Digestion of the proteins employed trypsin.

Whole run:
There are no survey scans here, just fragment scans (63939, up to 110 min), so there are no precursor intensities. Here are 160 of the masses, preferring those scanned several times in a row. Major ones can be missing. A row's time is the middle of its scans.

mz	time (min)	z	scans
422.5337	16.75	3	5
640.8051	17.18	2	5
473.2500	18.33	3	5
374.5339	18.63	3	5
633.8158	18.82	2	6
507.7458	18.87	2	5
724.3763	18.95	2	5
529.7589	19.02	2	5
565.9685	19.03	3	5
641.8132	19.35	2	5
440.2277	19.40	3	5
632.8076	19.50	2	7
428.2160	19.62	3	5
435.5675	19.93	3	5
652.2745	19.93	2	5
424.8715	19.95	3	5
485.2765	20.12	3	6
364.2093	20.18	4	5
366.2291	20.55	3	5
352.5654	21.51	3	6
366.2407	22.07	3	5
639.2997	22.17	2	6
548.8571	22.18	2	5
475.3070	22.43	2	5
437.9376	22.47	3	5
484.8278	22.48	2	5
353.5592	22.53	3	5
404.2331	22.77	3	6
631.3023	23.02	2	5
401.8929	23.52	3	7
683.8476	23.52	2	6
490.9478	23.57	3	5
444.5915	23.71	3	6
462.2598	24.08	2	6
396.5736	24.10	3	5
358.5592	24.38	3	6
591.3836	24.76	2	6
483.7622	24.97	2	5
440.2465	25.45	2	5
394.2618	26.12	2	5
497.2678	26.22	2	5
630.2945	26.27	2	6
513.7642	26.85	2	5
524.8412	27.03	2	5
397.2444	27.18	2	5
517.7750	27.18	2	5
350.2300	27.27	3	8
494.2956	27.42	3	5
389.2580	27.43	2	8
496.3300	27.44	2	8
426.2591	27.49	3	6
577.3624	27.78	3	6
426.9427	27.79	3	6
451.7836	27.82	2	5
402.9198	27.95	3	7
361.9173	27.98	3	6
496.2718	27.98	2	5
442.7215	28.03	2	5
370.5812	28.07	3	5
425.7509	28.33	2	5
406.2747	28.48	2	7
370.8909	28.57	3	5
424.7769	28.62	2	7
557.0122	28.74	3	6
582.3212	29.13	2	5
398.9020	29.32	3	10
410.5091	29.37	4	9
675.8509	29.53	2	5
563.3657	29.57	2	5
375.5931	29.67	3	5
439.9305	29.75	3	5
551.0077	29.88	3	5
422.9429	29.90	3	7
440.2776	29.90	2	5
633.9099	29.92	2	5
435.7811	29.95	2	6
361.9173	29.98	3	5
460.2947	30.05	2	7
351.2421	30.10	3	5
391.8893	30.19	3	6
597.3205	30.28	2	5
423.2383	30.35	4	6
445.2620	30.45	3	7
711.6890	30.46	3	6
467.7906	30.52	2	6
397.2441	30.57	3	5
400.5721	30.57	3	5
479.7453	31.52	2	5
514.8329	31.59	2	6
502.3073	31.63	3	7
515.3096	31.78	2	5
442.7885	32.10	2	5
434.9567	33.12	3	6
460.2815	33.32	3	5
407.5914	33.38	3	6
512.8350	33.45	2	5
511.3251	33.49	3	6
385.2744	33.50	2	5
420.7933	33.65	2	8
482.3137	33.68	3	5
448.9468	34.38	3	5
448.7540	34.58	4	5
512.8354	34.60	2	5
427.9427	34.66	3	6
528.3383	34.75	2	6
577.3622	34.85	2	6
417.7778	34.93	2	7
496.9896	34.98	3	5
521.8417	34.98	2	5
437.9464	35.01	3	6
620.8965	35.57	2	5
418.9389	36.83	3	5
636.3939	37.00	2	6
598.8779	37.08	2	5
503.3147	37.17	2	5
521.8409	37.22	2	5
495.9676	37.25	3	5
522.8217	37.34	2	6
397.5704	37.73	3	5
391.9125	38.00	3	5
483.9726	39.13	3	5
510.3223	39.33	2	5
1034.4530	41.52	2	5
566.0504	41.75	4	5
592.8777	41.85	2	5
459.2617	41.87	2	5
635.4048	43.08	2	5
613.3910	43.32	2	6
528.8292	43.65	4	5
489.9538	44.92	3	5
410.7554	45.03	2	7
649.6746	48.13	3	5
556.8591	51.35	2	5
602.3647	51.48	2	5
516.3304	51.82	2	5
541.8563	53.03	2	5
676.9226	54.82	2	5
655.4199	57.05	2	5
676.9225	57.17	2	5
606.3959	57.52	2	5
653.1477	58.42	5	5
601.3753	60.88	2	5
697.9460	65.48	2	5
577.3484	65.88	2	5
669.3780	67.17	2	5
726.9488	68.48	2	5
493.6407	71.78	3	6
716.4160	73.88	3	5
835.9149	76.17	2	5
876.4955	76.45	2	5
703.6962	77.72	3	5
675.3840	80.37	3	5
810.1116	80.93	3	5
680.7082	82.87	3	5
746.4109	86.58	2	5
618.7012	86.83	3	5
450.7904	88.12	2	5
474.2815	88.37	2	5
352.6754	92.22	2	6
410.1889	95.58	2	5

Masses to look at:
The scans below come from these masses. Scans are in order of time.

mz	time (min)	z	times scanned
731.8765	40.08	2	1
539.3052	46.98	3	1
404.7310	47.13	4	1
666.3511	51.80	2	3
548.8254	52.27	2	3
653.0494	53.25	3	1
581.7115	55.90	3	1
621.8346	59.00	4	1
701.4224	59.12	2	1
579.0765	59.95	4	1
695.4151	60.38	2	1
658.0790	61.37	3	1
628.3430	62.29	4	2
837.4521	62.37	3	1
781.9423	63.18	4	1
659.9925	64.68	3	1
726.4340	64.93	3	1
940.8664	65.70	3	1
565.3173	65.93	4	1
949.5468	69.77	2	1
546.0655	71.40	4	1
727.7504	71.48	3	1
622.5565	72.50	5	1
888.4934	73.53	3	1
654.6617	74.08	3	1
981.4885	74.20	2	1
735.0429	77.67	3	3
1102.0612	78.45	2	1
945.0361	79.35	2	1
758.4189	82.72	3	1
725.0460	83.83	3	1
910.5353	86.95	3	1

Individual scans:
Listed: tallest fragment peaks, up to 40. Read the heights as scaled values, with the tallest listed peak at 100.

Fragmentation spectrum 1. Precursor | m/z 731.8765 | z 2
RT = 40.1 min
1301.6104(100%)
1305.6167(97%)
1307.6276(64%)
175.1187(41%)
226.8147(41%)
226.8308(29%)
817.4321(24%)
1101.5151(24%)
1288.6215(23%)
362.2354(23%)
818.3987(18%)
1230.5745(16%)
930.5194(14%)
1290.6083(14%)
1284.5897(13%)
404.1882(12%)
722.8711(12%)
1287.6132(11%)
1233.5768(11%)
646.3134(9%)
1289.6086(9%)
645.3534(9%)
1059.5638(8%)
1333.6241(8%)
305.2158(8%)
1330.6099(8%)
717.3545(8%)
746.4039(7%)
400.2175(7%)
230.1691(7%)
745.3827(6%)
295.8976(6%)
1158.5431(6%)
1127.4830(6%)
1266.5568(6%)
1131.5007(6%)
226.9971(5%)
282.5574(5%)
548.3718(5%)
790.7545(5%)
Identified fragments:
ion	m/z
y1	175.1187
y3	404.1882
y5	646.3134
y6	717.3545
y7	818.3987
y10	1101.5151
b1	362.2354
b4	645.3534
b5	746.4039
b6	817.4321
b7	930.5194
b8	1059.5638
b10	1288.6215
parent-H2O 2+	722.8711
tag ion	305.2158
Leading candidate: [TMTpro]-GPGETALENDR [near certain]

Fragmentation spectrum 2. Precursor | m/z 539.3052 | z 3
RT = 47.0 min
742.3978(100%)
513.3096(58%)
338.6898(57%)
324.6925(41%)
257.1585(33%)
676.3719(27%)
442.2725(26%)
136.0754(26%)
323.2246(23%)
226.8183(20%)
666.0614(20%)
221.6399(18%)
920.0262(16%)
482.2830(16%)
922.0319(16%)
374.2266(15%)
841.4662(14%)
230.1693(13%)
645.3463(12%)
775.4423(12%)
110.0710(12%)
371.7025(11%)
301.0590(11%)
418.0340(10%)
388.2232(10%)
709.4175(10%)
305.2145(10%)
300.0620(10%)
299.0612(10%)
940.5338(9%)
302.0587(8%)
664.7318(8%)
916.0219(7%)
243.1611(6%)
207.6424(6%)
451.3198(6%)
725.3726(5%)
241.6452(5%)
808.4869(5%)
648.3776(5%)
Identified fragments:
ion	m/z
y4	482.2830
y4 2+	241.6452
y5	645.3463
y6	742.3978
y6 2+	371.7025
y7	841.4662
y8	940.5338
b1	442.2725
b1 2+	221.6399
b2	513.3096
b2 2+	257.1585
b3	676.3719
b3 2+	338.6898
b4	775.4423
b4 2+	388.2232
y6-NH3	725.3726
a3	648.3776
immonium H	110.0710
immonium Y	136.0754
tag ion	305.2145
Leading candidate: [TMTpro]-HAYVVPYHGLR [near certain]

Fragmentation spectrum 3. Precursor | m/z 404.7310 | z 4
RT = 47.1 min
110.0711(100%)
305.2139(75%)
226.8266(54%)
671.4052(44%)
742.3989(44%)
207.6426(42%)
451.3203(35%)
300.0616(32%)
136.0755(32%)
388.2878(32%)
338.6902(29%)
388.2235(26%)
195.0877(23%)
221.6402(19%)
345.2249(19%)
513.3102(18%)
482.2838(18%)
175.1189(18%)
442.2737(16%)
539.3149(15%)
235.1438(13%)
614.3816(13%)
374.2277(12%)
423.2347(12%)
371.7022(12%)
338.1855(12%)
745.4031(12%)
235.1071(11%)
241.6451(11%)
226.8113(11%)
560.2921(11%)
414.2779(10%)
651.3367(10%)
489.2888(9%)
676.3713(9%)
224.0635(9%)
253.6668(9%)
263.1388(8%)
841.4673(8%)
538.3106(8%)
The same neutral mass as scan 2, in a different charge state and at about the same time. The peaks in common include that scan's b3, b3 2+, b4 2+, y4, y4 2+, y6, y6 2+ and y7.
Identified fragments:
ion	m/z
y1	175.1189
y3	345.2249
y4	482.2838
y4 2+	241.6451
y6	742.3989
y6 2+	371.7022
y7	841.4673
b1	442.2737
b1 2+	221.6402
b2	513.3102
b3	676.3713
b3 2+	338.6902
b4 2+	388.2235
a1	414.2779
HG internal	195.0877
AY internal	235.1071
YV-CO internal	235.1438
YV internal	263.1388
immonium H	110.0711
immonium Y	136.0755
tag ion	305.2139
Leading candidate: [TMTpro]-HAYVVPYHGLR [near certain]

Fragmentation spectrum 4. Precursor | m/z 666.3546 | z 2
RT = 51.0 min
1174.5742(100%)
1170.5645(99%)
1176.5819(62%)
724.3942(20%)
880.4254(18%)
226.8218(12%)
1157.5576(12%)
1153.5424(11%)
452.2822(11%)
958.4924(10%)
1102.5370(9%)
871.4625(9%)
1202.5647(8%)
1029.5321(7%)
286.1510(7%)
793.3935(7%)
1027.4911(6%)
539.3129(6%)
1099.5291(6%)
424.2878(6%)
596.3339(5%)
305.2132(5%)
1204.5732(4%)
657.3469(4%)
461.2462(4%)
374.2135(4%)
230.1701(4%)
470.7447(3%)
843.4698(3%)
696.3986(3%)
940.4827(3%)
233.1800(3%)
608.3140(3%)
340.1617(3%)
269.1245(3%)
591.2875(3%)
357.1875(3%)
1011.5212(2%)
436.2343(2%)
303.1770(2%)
Identified fragments:
ion	m/z
y2	303.1770
y3	374.2135
y4	461.2462
y5	608.3140
y7	793.3935
y8	880.4254
b1	452.2822
b2	539.3129
b3	596.3339
b4	724.3942
b5	871.4625
b6	958.4924
b7	1029.5321
y2-NH3	286.1510
y3-NH3	357.1875
y5-NH3	591.2875
b6-H2O	940.4827
b7-H2O	1011.5212
a1	424.2878
a4	696.3986
a5	843.4698
parent-H2O 2+	657.3469
tag ion	305.2132
Leading candidate: [TMTpro]-FSGQFSAQR [near certain]

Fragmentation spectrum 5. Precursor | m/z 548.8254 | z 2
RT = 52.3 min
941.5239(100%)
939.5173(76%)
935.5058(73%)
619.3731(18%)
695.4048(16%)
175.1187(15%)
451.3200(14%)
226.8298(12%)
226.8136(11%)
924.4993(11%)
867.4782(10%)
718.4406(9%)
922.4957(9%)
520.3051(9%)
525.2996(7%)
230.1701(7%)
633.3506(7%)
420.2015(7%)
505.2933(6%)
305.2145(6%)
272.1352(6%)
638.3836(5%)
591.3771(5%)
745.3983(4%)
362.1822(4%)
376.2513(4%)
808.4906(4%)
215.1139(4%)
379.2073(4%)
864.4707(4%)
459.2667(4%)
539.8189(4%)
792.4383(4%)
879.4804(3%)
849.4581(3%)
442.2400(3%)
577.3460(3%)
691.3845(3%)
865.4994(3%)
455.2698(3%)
Identified fragments:
ion	m/z
y1	175.1187
y5	459.2667
b2	525.2996
b3	638.3836
b4	695.4048
b5	808.4906
y2-NH3	215.1139
y3-NH3	272.1352
y5-NH3	442.2400
parent-H2O 2+	539.8189
tag ion	305.2145
Leading candidate: [TMTpro]-GYIGIGGR [very likely]
Probable co-eluting peptide: [TMTpro]-TNVVFGR, charge 2, m/z 548.83; its peaks: y3 379.2073, b2 520.3051, y5 577.3460, b3 619.3731, y6 691.3845, b4 718.4406

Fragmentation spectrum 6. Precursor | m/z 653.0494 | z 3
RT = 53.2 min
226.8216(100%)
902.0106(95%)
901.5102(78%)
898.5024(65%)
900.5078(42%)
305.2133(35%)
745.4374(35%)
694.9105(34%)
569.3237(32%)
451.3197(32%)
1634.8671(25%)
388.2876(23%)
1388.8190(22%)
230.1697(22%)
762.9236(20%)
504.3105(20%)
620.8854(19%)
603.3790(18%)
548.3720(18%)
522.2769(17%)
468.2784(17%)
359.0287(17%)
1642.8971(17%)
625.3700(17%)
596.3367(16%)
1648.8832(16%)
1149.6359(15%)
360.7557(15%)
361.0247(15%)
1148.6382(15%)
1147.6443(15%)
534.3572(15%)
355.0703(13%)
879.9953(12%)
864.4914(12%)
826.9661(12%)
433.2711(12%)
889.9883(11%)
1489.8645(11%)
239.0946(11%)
Identified fragments:
ion	m/z
y1	451.3197
y3 2+	360.7557
y10	1388.8190
y10 2+	694.9105
y11	1489.8645
y11 2+	745.4374
b1	468.2784
b2	569.3237
tag ion	305.2133
Leading candidate: [TMTpro]-YTPANGTVELRK[TMTpro] [toss-up]

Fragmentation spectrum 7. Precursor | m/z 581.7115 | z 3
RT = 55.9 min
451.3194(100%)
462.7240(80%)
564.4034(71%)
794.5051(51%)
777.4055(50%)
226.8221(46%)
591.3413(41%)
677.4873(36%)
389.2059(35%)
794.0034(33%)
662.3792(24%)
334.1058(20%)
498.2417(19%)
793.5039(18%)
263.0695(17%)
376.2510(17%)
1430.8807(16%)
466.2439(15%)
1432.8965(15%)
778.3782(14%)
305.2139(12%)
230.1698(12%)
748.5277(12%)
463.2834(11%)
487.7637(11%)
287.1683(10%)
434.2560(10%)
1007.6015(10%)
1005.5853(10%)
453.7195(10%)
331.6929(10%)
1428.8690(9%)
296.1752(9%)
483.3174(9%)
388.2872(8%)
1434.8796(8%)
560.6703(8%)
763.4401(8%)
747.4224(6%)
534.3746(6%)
Identified fragments:
ion	m/z
y1	451.3194
y2	564.4034
b1	434.2560
b4	747.4224
tag ion	305.2139
Leading candidate: [TMTpro]-ELAEK[TMTpro]LK[TMTpro] [likely]
Probable co-eluting peptide: [TMTpro]-ASQADM[Oxidation]AALIK[TMTpro], charge 3, m/z 581.67; its peaks: b2 463.2834, b3 591.3413, b4 662.3792, y3 677.4873, y4 748.5277, b5 777.4055

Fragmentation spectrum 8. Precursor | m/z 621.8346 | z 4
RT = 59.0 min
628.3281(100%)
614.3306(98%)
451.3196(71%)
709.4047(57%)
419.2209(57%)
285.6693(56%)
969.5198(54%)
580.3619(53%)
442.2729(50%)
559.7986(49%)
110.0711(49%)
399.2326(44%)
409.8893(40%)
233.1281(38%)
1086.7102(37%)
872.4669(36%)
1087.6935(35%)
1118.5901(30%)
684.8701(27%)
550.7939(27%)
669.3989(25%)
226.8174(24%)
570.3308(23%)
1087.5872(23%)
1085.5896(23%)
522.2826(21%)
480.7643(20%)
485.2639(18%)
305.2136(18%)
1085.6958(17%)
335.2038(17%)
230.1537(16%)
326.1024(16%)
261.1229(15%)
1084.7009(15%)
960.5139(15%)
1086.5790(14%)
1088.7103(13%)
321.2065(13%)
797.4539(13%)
Identified fragments:
ion	m/z
y1	451.3196
y2	580.3619
y3	709.4047
y4	872.4669
y5	969.5198
y5 2+	485.2639
b1	442.2729
b2	570.3308
b2 2+	285.6693
b3	669.3989
b3 2+	335.2038
b4	797.4539
b4 2+	399.2326
b5	960.5139
b5 2+	480.7643
b7	1118.5901
b7 2+	559.7986
b8 2+	628.3281
b8 3+	419.2209
b9 2+	684.8701
b6-H2O 2+	522.2826
b7-H2O 2+	550.7939
PY-CO internal	233.1281
PY internal	261.1229
immonium H	110.0711
tag ion	305.2136
Leading candidate: [TMTpro]-HQVQYTGHLFPYEEK[TMTpro] [near certain]

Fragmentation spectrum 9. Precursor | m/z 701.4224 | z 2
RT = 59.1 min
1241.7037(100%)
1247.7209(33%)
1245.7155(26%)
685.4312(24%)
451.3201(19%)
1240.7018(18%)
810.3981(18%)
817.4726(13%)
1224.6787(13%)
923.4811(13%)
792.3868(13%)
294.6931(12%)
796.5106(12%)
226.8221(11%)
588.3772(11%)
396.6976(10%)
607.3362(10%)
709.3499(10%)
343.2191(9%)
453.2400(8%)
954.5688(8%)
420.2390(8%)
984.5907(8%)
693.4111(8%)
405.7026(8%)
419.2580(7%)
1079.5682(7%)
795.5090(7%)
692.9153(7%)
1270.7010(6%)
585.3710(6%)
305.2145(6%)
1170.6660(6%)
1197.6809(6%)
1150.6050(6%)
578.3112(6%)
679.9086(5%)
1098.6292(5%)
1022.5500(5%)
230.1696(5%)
Identified fragments:
ion	m/z
y5	585.3710
y7	795.5090
b1	419.2580
b3	607.3362
b5	817.4726
parent-NH3 2+	692.9153
tag ion	305.2145
parent-NH3 2+ iso1	693.4111
Leading candidate: [TMTpro]-NSTPIPVITR [very likely]
Probable co-eluting peptide: [TMTpro]-DGTMTLVGAPATPHK[TMTpro], charge 3, m/z 702.06; its peaks: y1 451.3201, b3 578.3112, y2 588.3772, y3 685.4312, b4 709.3499, b5 810.3981, b6 923.4811, y6 954.5688, b7 1022.5500, b8 1079.5682, b9 1150.6050

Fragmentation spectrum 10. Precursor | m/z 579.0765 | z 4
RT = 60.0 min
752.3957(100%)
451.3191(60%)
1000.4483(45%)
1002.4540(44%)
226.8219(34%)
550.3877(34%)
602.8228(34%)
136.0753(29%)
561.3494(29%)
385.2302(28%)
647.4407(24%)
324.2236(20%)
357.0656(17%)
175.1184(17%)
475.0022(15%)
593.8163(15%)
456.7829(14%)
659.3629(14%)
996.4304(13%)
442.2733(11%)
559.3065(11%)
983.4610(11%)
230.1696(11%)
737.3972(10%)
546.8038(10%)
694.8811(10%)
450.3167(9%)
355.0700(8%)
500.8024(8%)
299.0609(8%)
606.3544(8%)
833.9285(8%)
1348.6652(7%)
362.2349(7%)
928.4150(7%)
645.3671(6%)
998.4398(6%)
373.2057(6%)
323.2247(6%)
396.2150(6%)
Identified fragments:
ion	m/z
y1	451.3191
y2	550.3877
y3	647.4407
y3 2+	324.2236
b1	442.2733
b6 2+	559.3065
b6 3+	373.2057
b7 2+	602.8228
b8 2+	659.3629
b9 2+	694.8811
b10 2+	752.3957
b11 2+	833.9285
b7-H2O 2+	593.8163
immonium Y	136.0753
Leading candidate: [TMTpro]-HYRDLQSIADYPVK[TMTpro] [near certain]

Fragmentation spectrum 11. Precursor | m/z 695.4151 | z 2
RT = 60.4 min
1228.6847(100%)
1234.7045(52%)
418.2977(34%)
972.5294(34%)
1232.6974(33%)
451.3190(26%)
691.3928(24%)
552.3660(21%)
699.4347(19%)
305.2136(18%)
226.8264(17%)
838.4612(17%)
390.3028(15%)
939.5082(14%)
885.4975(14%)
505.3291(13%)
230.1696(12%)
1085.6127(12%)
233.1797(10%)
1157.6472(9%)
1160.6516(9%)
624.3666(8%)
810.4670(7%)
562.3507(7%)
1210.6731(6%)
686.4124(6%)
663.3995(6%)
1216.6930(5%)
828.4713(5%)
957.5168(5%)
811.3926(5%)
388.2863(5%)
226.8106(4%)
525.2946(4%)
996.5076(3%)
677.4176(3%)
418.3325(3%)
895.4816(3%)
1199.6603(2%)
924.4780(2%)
Identified fragments:
ion	m/z
y1	451.3190
y2	552.3660
y3	699.4347
y4	828.4713
y5	885.4975
y6	972.5294
b1	418.2977
b2	505.3291
b3	562.3507
b4	691.3928
b5	838.4612
b6	939.5082
y4-H2O	810.4670
a1	390.3028
a4	663.3995
parent-H2O 2+	686.4124
tag ion	305.2136
Leading candidate: [TMTpro]-LSGEFTK[TMTpro] [near certain]

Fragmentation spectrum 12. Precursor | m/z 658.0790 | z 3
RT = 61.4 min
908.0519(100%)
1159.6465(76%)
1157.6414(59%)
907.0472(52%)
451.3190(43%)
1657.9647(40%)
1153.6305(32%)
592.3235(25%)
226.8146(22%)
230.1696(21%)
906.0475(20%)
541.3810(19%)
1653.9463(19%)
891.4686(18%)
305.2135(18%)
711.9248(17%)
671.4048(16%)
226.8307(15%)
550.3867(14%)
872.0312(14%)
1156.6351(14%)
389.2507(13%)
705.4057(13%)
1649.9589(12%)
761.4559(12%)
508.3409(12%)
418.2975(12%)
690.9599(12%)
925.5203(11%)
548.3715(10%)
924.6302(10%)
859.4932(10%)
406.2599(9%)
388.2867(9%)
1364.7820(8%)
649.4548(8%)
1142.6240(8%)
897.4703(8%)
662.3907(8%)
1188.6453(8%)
Identified fragments:
ion	m/z
y1	451.3190
y2	550.3867
y3	649.4548
y4 2+	541.3810
y7 2+	690.9599
b1	406.2599
b3	592.3235
b4	705.4057
b6	891.4686
b7 2+	662.3907
b8 2+	711.9248
b9 2+	761.4559
tag ion	305.2135
Leading candidate: [TMTpro]-TADLADK[TMTpro]VVK[TMTpro] [near certain]

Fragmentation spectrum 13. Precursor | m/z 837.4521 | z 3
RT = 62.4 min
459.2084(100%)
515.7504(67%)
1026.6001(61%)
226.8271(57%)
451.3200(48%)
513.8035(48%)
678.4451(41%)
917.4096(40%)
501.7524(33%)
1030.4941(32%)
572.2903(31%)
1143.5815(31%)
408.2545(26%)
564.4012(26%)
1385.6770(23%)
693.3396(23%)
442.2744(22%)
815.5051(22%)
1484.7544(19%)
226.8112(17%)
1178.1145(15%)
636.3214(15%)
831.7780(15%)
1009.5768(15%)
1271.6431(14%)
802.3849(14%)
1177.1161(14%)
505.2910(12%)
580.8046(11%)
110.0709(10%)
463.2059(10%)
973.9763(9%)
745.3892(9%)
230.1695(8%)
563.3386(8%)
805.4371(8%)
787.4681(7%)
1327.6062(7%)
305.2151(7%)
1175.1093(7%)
Identified fragments:
ion	m/z
y1	451.3200
y2	564.4012
y3	678.4451
y4	815.5051
y4 2+	408.2545
y6	1026.6001
y6 2+	513.8035
y7 2+	563.3386
b1	442.2744
b4	802.3849
b5	917.4096
b5 2+	459.2084
b6	1030.4941
b6 2+	515.7504
b7	1143.5815
b7 2+	572.2903
b8	1271.6431
b8 2+	636.3214
b9	1385.6770
b9 2+	693.3396
b10	1484.7544
b14 2+	973.9763
y6-NH3	1009.5768
y6-NH3 2+	505.2910
parent-NH3 3+	831.7780
PNHN internal	463.2059
immonium H	110.0709
tag ion	305.2151
Leading candidate: [TMTpro]-HNMDDILQNVPNHNIK[TMTpro] [near certain]

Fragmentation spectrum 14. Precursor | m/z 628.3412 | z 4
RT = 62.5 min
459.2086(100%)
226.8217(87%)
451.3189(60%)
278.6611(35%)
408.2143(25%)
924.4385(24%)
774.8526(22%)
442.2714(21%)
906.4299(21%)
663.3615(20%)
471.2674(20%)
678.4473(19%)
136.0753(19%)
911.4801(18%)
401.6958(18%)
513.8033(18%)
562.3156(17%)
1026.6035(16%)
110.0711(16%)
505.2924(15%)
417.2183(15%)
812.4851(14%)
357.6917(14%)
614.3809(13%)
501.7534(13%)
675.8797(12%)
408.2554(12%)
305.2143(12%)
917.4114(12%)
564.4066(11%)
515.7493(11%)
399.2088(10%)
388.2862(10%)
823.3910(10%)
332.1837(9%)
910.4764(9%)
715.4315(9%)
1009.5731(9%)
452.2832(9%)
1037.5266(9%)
The same neutral mass as scan 13, at another charge and at about the same time. Shared peaks include scan 13's b5 2+, b6 2+, y1, y2, y3, y4 2+, y6 and y6 2+.
Identified fragments:
ion	m/z
y1	451.3189
y2	564.4066
y3	678.4473
y4 2+	408.2554
y6	1026.6035
y6 2+	513.8033
b1	442.2714
b2 2+	278.6611
b4 2+	401.6958
b5	917.4114
b5 2+	459.2086
b6 2+	515.7493
y6-NH3	1009.5731
y6-NH3 2+	505.2924
y9-NH3 2+	675.8797
immonium H	110.0711
tag ion	305.2143
Leading candidate: [TMTpro]-HNMDDILQNVPNHNIK[TMTpro] [near certain]

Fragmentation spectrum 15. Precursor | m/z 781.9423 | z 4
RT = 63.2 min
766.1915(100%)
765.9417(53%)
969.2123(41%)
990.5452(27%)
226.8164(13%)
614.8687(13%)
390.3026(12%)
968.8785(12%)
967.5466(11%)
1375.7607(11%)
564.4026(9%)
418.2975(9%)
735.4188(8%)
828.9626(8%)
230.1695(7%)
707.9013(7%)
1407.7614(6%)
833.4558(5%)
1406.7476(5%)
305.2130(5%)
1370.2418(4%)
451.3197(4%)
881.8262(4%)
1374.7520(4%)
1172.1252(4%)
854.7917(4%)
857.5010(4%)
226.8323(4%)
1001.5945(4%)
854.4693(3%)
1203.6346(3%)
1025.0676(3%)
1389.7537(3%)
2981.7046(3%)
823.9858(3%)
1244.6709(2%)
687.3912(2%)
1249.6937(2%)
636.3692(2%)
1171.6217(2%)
Identified fragments:
ion	m/z
y1	451.3197
y2	564.4026
y6	1001.5945
y8 2+	614.8687
y10 2+	707.9013
y12 2+	828.9626
y14 3+	735.4188
b1	418.2975
b3	636.3692
b6-CH4SO	857.5010
a1	390.3026
parent-CH4SO 4+	765.9417
tag ion	305.2130
parent-CH4SO 4+ iso1	766.1915
Leading candidate: [TMTpro]-IM[Oxidation]AGIDK[TMTpro]DIEGEARPQPDIK[TMTpro] [very likely]

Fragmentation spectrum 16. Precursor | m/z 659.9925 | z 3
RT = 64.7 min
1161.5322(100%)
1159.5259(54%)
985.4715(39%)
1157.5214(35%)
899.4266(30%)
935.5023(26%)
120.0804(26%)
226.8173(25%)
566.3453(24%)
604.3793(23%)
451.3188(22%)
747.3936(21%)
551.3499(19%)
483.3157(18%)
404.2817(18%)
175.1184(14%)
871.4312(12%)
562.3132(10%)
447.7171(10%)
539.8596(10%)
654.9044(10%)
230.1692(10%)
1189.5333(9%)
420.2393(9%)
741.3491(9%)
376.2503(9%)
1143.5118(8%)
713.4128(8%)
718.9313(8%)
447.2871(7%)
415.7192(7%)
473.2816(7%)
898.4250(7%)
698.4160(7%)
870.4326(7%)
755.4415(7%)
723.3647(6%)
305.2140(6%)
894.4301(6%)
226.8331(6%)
Identified fragments:
ion	m/z
y1	175.1184
y7	741.3491
y9	985.4715
b1	376.2503
b2	447.2871
b3	562.3132
b5	747.3936
b6	894.4301
immonium F	120.0804
tag ion	305.2140
Leading candidate: [TMTpro]-AADGQM[Oxidation]VPFSAFSSSR [near certain]

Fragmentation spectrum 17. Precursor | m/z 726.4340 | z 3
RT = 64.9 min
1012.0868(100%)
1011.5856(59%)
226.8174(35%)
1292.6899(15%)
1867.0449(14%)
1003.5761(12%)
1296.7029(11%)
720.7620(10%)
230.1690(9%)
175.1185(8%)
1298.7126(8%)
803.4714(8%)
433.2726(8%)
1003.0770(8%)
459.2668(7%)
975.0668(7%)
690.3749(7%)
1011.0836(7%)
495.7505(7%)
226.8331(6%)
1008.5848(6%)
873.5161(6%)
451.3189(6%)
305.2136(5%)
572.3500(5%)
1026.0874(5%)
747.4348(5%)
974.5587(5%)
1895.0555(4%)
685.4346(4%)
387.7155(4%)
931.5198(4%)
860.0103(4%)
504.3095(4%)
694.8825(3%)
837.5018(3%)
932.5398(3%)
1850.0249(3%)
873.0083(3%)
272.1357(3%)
Identified fragments:
ion	m/z
y1	175.1185
y4	459.2668
y5	572.3500
y6	685.4346
y12 2+	837.5018
y13 2+	873.0083
b1	433.2726
b2	504.3095
b4	690.3749
b6	931.5198
b10 2+	860.0103
y2-NH3	272.1357
parent-NH3 3+	720.7620
tag ion	305.2136
y13 2+ iso1	873.5161
Leading candidate: [TMTpro]-QAGELQEK[TMTpro]LIAVNR [near certain]

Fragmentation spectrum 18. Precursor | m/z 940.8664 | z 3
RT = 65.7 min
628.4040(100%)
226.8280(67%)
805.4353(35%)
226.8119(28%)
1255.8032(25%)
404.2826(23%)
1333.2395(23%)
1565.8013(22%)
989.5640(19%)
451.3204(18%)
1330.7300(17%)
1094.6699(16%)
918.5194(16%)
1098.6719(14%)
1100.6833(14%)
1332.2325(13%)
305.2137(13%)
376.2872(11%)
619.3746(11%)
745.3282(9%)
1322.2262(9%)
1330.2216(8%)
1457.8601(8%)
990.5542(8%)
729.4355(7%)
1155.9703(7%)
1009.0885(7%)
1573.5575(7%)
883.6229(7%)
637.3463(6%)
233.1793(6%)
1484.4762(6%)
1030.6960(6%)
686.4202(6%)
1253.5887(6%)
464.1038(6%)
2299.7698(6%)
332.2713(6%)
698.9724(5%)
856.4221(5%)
Identified fragments:
ion	m/z
y1	451.3204
y2	883.6229
y3	1030.6960
y5	1255.8032
y5 2+	628.4040
y7	1457.8601
y7 2+	729.4355
b1	404.2826
b3	619.3746
b5	805.4353
b6	918.5194
b7	989.5640
b13	1565.8013
a1	376.2872
tag ion	305.2137
Leading candidate: [TMTpro]-VSQADIASSSLSDPQFK[TMTpro]K[TMTpro] [near certain]

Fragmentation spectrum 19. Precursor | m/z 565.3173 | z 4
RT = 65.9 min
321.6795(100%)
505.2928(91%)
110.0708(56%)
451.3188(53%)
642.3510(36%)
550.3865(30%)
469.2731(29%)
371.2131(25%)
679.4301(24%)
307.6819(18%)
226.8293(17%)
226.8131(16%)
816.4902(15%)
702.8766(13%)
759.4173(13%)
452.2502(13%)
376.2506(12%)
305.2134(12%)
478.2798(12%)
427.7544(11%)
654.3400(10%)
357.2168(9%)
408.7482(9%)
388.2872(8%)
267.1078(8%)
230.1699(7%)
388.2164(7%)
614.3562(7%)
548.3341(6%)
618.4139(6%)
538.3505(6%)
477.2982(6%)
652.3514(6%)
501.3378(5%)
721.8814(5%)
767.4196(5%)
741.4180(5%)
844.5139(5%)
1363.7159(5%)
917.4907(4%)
Identified fragments:
ion	m/z
y1	451.3188
y2	550.3865
y3	679.4301
y4	816.4902
y4 2+	408.7482
y8 2+	652.3514
y9 2+	702.8766
y10 2+	759.4173
b1	376.2506
b2	505.2928
b3	642.3510
b3 2+	321.6795
b4	741.4180
b4 2+	371.2131
b5 2+	427.7544
b6 2+	478.2798
b10 2+	721.8814
b6-H2O 2+	469.2731
a2	477.2982
a3	614.3562
EH internal	267.1078
immonium H	110.0708
tag ion	305.2134
Leading candidate: [TMTpro]-AEHVLTMLNEHEVK[TMTpro] [near certain]

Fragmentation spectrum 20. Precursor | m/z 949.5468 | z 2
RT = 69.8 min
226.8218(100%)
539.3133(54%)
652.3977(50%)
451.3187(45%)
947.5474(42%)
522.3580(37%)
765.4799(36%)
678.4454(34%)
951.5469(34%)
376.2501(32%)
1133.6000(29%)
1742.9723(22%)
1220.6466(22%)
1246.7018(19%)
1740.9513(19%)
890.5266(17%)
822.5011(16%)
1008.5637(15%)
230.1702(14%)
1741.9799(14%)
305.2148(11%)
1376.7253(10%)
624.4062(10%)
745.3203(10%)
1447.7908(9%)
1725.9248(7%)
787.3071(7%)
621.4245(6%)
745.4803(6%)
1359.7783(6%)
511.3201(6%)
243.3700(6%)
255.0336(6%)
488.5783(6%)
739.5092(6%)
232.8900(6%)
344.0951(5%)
Identified fragments:
ion	m/z
y1	451.3187
y2	522.3580
y3	621.4245
y4	678.4454
y6	890.5266
y7	947.5474
y9	1133.6000
y10	1246.7018
y11	1359.7783
b1	376.2501
b2	539.3133
b3	652.3977
b4	765.4799
b5	822.5011
b6	951.5469
b7	1008.5637
b9	1220.6466
b11	1376.7253
a2	511.3201
a3	624.4062
tag ion	305.2148
Leading candidate: [TMTpro]-AYILGEGPDGVAK[TMTpro] [near certain]

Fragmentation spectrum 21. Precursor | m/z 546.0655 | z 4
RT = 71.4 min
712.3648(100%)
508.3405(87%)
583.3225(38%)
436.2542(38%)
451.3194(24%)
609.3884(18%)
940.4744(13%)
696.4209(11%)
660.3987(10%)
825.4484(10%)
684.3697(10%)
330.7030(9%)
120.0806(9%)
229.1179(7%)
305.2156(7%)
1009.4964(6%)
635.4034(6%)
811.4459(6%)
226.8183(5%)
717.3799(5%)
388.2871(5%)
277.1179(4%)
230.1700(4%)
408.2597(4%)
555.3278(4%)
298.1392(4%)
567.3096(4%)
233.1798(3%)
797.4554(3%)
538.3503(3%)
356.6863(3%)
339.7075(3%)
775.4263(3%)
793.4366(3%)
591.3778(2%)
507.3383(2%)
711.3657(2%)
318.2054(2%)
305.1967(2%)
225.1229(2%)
Identified fragments:
ion	m/z
y1	451.3194
y2	538.3503
y3	635.4034
y3 2+	318.2054
b2	567.3096
b7 2+	717.3799
immonium F	120.0806
tag ion	305.2156
Leading candidate: [TMTpro]-DFFDDK[TMTpro]GLPSK[TMTpro] [very likely]
Probable co-eluting peptide: [TMTpro]-MFELDSTGK[TMTpro], charge 3, m/z 545.97; its peaks: y2 508.3405, b2 583.3225, y3 609.3884, y4 696.4209, b3 712.3648, y5 811.4459, b4 825.4484, b5 940.4744

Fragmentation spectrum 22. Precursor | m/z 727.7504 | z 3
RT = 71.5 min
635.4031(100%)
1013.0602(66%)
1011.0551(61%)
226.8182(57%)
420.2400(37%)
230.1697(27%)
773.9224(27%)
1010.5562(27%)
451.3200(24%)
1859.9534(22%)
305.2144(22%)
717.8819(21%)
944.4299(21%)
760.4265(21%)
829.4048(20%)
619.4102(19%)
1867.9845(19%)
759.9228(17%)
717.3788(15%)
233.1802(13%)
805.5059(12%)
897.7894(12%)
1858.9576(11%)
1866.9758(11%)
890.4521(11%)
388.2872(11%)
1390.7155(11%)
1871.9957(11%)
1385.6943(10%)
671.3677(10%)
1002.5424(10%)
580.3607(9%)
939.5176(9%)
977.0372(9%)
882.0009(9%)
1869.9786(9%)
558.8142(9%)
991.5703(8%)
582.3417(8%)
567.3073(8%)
Same neutral mass as scan 21, in a different charge state and at about the same time. Recurring here: that scan's b2, b7 2+, y1 and y3.
Identified fragments:
ion	m/z
y1	451.3200
y3	635.4031
y5	805.5059
y6 2+	619.4102
b1	420.2400
b2	567.3073
b4	829.4048
b5	944.4299
b7 2+	717.3788
b8 2+	773.9224
tag ion	305.2144
b7 2+ iso1	717.8819
Leading candidate: [TMTpro]-DFFDDK[TMTpro]GLPSK[TMTpro] [near certain]

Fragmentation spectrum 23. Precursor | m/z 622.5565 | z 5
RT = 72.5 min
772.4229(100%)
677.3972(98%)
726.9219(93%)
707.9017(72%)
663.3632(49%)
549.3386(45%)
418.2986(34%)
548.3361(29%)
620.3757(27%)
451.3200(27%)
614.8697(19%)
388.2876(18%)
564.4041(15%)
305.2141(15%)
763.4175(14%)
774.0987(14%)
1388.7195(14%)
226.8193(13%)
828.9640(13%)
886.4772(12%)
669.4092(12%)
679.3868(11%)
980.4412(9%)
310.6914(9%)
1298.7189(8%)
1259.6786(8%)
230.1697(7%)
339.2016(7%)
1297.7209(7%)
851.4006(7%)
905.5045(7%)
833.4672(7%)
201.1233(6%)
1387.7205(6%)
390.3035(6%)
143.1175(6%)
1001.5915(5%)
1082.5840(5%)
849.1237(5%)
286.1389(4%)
Against scan 15, the neutral mass is about 15.99 Da lighter. The peaks in common include that scan's b1, y1, y2, y6, y8 2+, y10 2+ and y12 2+. Moved by the same mass: that scan's b3 to 620.3757.
Identified fragments:
ion	m/z
y1	451.3200
y2	564.4041
y6	1001.5915
y8 2+	614.8697
y9 2+	679.3868
y10 2+	707.9017
y11 2+	772.4229
y12 2+	828.9640
y13 2+	886.4772
b1	418.2986
b2	549.3386
b3	620.3757
b4	677.3972
b6	905.5045
b7 2+	669.4092
b8 2+	726.9219
b18 3+	849.1237
y11-H2O 2+	763.4175
a1	390.3035
GID internal	286.1389
DK[TMTpro] internal	548.3361
DK[TMTpro]D internal	663.3632
tag ion	305.2141
Leading candidate: [TMTpro]-IMAGIDK[TMTpro]DIEGEARPQPDIK[TMTpro] [near certain]

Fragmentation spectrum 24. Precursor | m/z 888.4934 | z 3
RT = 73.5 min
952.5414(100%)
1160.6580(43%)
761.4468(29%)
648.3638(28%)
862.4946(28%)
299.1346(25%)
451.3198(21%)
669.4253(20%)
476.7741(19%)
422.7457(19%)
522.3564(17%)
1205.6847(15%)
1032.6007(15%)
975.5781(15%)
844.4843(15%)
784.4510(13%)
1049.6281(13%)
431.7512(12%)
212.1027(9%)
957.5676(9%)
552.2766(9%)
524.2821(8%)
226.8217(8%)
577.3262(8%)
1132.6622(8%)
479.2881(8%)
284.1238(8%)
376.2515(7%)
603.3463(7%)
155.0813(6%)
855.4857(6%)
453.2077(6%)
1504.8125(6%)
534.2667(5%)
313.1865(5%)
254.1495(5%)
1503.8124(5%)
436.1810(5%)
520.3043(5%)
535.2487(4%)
Identified fragments:
ion	m/z
y1	451.3198
y2	522.3564
y3	669.4253
y4	784.4510
y5	855.4857
y6	952.5414
y6 2+	476.7741
y9	1205.6847
y9 2+	603.3463
y12	1503.8124
b1	376.2515
b3	520.3043
b4	577.3262
b5	648.3638
b6	761.4468
b7	862.4946
b8	975.5781
b9	1032.6007
b10	1160.6580
b7-H2O	844.4843
b8-H2O	957.5676
a10	1132.6622
PG internal	155.0813
PN internal	212.1027
PGV internal	254.1495
PAD internal	284.1238
PNS internal	299.1346
PNSPG internal	453.2077
PNSPGV internal	552.2766
y12 iso1	1504.8125
Leading candidate: [TMTpro]-AGSGALTLGQPNSPGVPADFAK[TMTpro] [near certain]

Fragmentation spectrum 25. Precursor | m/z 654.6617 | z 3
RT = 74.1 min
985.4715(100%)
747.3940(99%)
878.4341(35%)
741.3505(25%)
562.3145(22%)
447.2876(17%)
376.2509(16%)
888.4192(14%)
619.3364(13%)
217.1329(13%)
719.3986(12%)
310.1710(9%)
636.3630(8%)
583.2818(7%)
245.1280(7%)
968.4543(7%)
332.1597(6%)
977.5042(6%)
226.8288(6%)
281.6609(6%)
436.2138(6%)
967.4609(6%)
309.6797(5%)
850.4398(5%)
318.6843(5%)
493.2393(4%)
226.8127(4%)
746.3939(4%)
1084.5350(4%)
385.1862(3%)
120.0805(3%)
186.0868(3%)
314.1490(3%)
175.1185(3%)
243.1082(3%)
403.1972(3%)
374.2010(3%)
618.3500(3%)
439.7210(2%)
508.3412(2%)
Compared with scan 16, this peptide measures about 15.99 Da lighter. Shared peaks include that scan's b1, b2, b3, b5, y1, y7 and y9. Moved by the same mass: scan 16's b6 to 878.4341.
Identified fragments:
ion	m/z
y1	175.1185
y4	436.2138
y5	583.2818
y7	741.3505
y8	888.4192
y9	985.4715
y9 2+	493.2393
y10	1084.5350
b1	376.2509
b2	447.2876
b3	562.3145
b4	619.3364
b5	747.3940
b6	878.4341
b7	977.5042
y3-NH3	332.1597
y9-H2O	967.4609
a5	719.3986
a6	850.4398
GQ internal	186.0868
PF-CO internal	217.1329
PF internal	245.1280
PFSA internal	403.1972
immonium F	120.0805
Leading candidate: [TMTpro]-AADGQMVPFSAFSSSR [near certain]

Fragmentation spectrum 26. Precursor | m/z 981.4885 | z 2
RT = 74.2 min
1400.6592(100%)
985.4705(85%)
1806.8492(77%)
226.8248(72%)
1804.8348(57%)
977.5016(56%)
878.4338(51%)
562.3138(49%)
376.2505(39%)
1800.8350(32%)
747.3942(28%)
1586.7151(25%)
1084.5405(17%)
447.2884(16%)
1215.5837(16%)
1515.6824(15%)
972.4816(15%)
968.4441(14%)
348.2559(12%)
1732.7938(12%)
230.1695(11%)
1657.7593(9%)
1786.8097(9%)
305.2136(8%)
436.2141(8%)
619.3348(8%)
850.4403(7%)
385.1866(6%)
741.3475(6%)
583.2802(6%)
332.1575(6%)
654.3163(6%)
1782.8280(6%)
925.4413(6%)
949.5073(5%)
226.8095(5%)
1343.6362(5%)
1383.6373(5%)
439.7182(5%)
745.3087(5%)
Same neutral mass as scan 25, at another charge and at about the same time. Recurring here: scan 25's b5, b6, b7, y4, y5, y7, y9 and y10.
Identified fragments:
ion	m/z
y4	436.2141
y5	583.2802
y6	654.3163
y7	741.3475
y9	985.4705
y10	1084.5405
y11	1215.5837
y12	1343.6362
y13	1400.6592
y14	1515.6824
y15	1586.7151
b1	376.2505
b2	447.2884
b3	562.3138
b4	619.3348
b5	747.3942
b6	878.4338
b7	977.5016
y3-NH3	332.1575
y9-NH3	968.4441
y13-NH3	1383.6373
a1	348.2559
a6	850.4403
a7	949.5073
parent-H2O 2+	972.4816
tag ion	305.2136
Leading candidate: [TMTpro]-AADGQMVPFSAFSSSR [near certain]

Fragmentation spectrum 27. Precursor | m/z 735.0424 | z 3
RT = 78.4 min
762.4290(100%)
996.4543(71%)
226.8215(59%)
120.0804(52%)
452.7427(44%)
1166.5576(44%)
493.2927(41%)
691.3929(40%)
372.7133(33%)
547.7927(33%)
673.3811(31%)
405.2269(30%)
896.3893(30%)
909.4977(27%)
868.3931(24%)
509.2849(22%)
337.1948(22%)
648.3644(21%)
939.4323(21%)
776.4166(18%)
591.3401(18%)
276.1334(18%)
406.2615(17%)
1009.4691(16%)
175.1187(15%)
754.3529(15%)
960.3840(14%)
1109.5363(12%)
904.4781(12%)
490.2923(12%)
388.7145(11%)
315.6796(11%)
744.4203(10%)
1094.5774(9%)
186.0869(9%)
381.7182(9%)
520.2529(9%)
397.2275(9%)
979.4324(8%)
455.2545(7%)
Identified fragments:
ion	m/z
y1	175.1187
y3	405.2269
y4	520.2529
y6	754.3529
y7	868.3931
y8	939.4323
y9	996.4543
y10	1109.5363
y11	1166.5576
b1	406.2615
b2	493.2927
b4	691.3929
b5	762.4290
b6	909.4977
b8	1094.5774
y9-NH3	979.4324
b4-H2O	673.3811
b5-H2O	744.4203
QG internal	186.0869
FQ internal	276.1334
immonium F	120.0804
Leading candidate: [TMTpro]-TSPTAFQGLGANSFDMVR [near certain]

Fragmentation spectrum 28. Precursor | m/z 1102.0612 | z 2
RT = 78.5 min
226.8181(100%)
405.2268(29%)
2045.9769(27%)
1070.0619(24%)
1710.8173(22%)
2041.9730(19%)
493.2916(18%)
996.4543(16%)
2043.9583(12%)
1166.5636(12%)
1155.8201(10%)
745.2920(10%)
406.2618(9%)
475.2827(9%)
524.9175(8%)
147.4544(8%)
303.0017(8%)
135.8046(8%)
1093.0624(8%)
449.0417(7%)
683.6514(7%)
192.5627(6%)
The same neutral mass as scan 27, in a different charge state and at about the same time. The peaks in common include that scan's b1, b2, y3, y9 and y11.
Identified fragments:
ion	m/z
y3	405.2268
y9	996.4543
y11	1166.5636
y16	1710.8173
b1	406.2618
b2	493.2916
b2-H2O	475.2827
parent-H2O 2+	1093.0624
Leading candidate: [TMTpro]-TSPTAFQGLGANSFDMVR [very likely]

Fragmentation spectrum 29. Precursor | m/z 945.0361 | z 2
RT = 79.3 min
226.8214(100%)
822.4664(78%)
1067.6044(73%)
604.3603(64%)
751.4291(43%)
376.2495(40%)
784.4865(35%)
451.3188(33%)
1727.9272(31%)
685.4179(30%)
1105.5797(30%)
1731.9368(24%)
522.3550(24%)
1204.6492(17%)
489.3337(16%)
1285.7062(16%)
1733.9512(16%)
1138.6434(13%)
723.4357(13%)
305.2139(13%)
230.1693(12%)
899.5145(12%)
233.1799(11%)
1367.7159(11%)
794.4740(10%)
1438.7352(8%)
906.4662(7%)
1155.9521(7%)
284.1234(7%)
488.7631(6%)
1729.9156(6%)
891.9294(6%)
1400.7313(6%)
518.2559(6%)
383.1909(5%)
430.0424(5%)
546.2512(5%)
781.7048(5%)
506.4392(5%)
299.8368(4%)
Identified fragments:
ion	m/z
y1	451.3188
y2	522.3550
y3	685.4179
y4	784.4865
y5	899.5145
y7	1067.6044
y8	1138.6434
y9	1285.7062
y10	1400.7313
b1	376.2495
b2	489.3337
b3	604.3603
b4	751.4291
b5	822.4664
b8	1105.5797
b9	1204.6492
b10	1367.7159
a4	723.4357
a5	794.4740
PAD internal	284.1234
PADV internal	383.1909
PADVY internal	546.2512
tag ion	305.2139
Leading candidate: [TMTpro]-ALDFAPADVYAK[TMTpro] [near certain]

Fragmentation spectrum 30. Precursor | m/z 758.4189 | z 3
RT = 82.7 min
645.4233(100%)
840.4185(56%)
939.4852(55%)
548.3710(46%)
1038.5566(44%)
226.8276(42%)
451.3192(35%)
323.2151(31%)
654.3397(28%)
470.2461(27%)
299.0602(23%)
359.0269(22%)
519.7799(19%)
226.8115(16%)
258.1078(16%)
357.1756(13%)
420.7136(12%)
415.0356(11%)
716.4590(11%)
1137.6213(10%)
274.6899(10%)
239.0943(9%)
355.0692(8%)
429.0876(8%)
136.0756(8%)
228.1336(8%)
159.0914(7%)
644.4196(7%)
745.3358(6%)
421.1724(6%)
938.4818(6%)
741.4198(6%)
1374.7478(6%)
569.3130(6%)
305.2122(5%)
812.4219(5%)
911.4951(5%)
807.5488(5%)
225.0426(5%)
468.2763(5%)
Identified fragments:
ion	m/z
y1	451.3192
y2	548.3710
y2 2+	274.6899
y3	645.4233
y3 2+	323.2151
y4	716.4590
b1	468.2763
b3	654.3397
b4	840.4185
b5	939.4852
b6	1038.5566
b7	1137.6213
a4	812.4219
a5	911.4951
VQ internal	228.1336
QE internal	258.1078
VQE internal	357.1756
QEY internal	421.1724
immonium Y	136.0756
immonium W	159.0914
tag ion	305.2122
Leading candidate: [TMTpro]-YADWVVVQEYAPPK[TMTpro] [near certain]

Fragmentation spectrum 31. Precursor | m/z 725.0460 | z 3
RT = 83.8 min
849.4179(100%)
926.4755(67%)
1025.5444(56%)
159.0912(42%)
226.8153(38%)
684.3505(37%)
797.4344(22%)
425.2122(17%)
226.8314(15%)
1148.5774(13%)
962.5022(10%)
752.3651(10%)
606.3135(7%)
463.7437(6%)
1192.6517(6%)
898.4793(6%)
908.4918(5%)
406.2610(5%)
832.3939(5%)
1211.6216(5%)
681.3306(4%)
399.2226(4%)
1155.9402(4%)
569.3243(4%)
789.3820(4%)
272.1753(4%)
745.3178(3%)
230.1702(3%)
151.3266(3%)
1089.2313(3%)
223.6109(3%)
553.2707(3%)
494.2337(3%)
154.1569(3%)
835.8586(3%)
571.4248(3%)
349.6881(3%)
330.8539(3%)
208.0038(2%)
Identified fragments:
ion	m/z
y4	553.2707
y5	681.3306
y6	752.3651
y7	849.4179
y7 2+	425.2122
y8	962.5022
y9	1148.5774
b1	406.2610
b2	569.3243
b3	684.3505
b4	797.4344
b5	926.4755
b6	1025.5444
b7	1211.6216
y7-NH3	832.3939
a5	898.4793
immonium W	159.0912
Leading candidate: [TMTpro]-TYDLEVWIPAQNTYR [near certain]

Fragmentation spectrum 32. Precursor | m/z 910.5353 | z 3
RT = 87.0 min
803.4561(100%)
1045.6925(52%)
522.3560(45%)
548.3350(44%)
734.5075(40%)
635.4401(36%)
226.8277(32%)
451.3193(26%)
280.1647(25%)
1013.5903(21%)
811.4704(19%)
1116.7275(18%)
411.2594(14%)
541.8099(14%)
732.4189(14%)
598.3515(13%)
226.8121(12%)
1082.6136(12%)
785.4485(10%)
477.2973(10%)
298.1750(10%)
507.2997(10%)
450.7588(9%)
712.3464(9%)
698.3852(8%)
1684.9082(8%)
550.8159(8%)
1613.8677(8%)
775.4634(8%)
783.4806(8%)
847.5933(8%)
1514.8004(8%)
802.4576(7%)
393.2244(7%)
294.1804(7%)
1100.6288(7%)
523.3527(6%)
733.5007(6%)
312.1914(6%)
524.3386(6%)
Identified fragments:
ion	m/z
y1	451.3193
y2	522.3560
y3	635.4401
y4	734.5075
y5	847.5933
y7	1045.6925
y7 2+	523.3527
y8	1116.7275
b2	477.2973
b3	548.3350
b5	732.4189
b6	803.4561
b8	1013.5903
b9	1100.6288
b13	1514.8004
b14	1613.8677
b15	1684.9082
b6-H2O	785.4485
b9-H2O	1082.6136
a6	775.4634
PLS-H2O internal	280.1647
PTI-H2O internal	294.1804
PLS internal	298.1750
PTI internal	312.1914
PLSI internal	411.2594
Leading candidate: [TMTpro]-TAAPSAPLSIADDVAPTIVIAK[TMTpro] [near certain]

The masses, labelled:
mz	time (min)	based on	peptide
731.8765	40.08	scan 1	[TMTpro]-GPGETALENDR
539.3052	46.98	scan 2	[TMTpro]-HAYVVPYHGLR
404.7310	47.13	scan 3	[TMTpro]-HAYVVPYHGLR
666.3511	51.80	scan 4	[TMTpro]-FSGQFSAQR
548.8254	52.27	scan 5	[TMTpro]-GYIGIGGR
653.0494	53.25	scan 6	[TMTpro]-YTPANGTVELRK[TMTpro] (only a guess)
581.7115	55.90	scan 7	[TMTpro]-ELAEK[TMTpro]LK[TMTpro] (uncertain)
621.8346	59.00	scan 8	[TMTpro]-HQVQYTGHLFPYEEK[TMTpro]
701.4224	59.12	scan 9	[TMTpro]-NSTPIPVITR
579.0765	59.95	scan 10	[TMTpro]-HYRDLQSIADYPVK[TMTpro]
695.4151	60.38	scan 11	[TMTpro]-LSGEFTK[TMTpro]
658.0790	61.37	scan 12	[TMTpro]-TADLADK[TMTpro]VVK[TMTpro]
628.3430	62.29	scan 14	[TMTpro]-HNMDDILQNVPNHNIK[TMTpro]
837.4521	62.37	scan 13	[TMTpro]-HNMDDILQNVPNHNIK[TMTpro]
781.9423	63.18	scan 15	[TMTpro]-IM[Oxidation]AGIDK[TMTpro]DIEGEARPQPDIK[TMTpro]
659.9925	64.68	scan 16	[TMTpro]-AADGQM[Oxidation]VPFSAFSSSR
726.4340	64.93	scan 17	[TMTpro]-QAGELQEK[TMTpro]LIAVNR
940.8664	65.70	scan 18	[TMTpro]-VSQADIASSSLSDPQFK[TMTpro]K[TMTpro]
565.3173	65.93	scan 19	[TMTpro]-AEHVLTMLNEHEVK[TMTpro]
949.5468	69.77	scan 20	[TMTpro]-AYILGEGPDGVAK[TMTpro]
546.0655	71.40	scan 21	[TMTpro]-DFFDDK[TMTpro]GLPSK[TMTpro]
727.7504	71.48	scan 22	[TMTpro]-DFFDDK[TMTpro]GLPSK[TMTpro]
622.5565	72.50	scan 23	[TMTpro]-IMAGIDK[TMTpro]DIEGEARPQPDIK[TMTpro]
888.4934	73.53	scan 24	[TMTpro]-AGSGALTLGQPNSPGVPADFAK[TMTpro]
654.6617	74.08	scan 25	[TMTpro]-AADGQMVPFSAFSSSR
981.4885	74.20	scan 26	[TMTpro]-AADGQMVPFSAFSSSR
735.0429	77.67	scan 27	[TMTpro]-TSPTAFQGLGANSFDMVR
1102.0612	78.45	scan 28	[TMTpro]-TSPTAFQGLGANSFDMVR
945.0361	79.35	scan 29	[TMTpro]-ALDFAPADVYAK[TMTpro]
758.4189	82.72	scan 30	[TMTpro]-YADWVVVQEYAPPK[TMTpro]
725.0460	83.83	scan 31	[TMTpro]-TYDLEVWIPAQNTYR
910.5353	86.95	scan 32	[TMTpro]-TAAPSAPLSIADDVAPTIVIAK[TMTpro]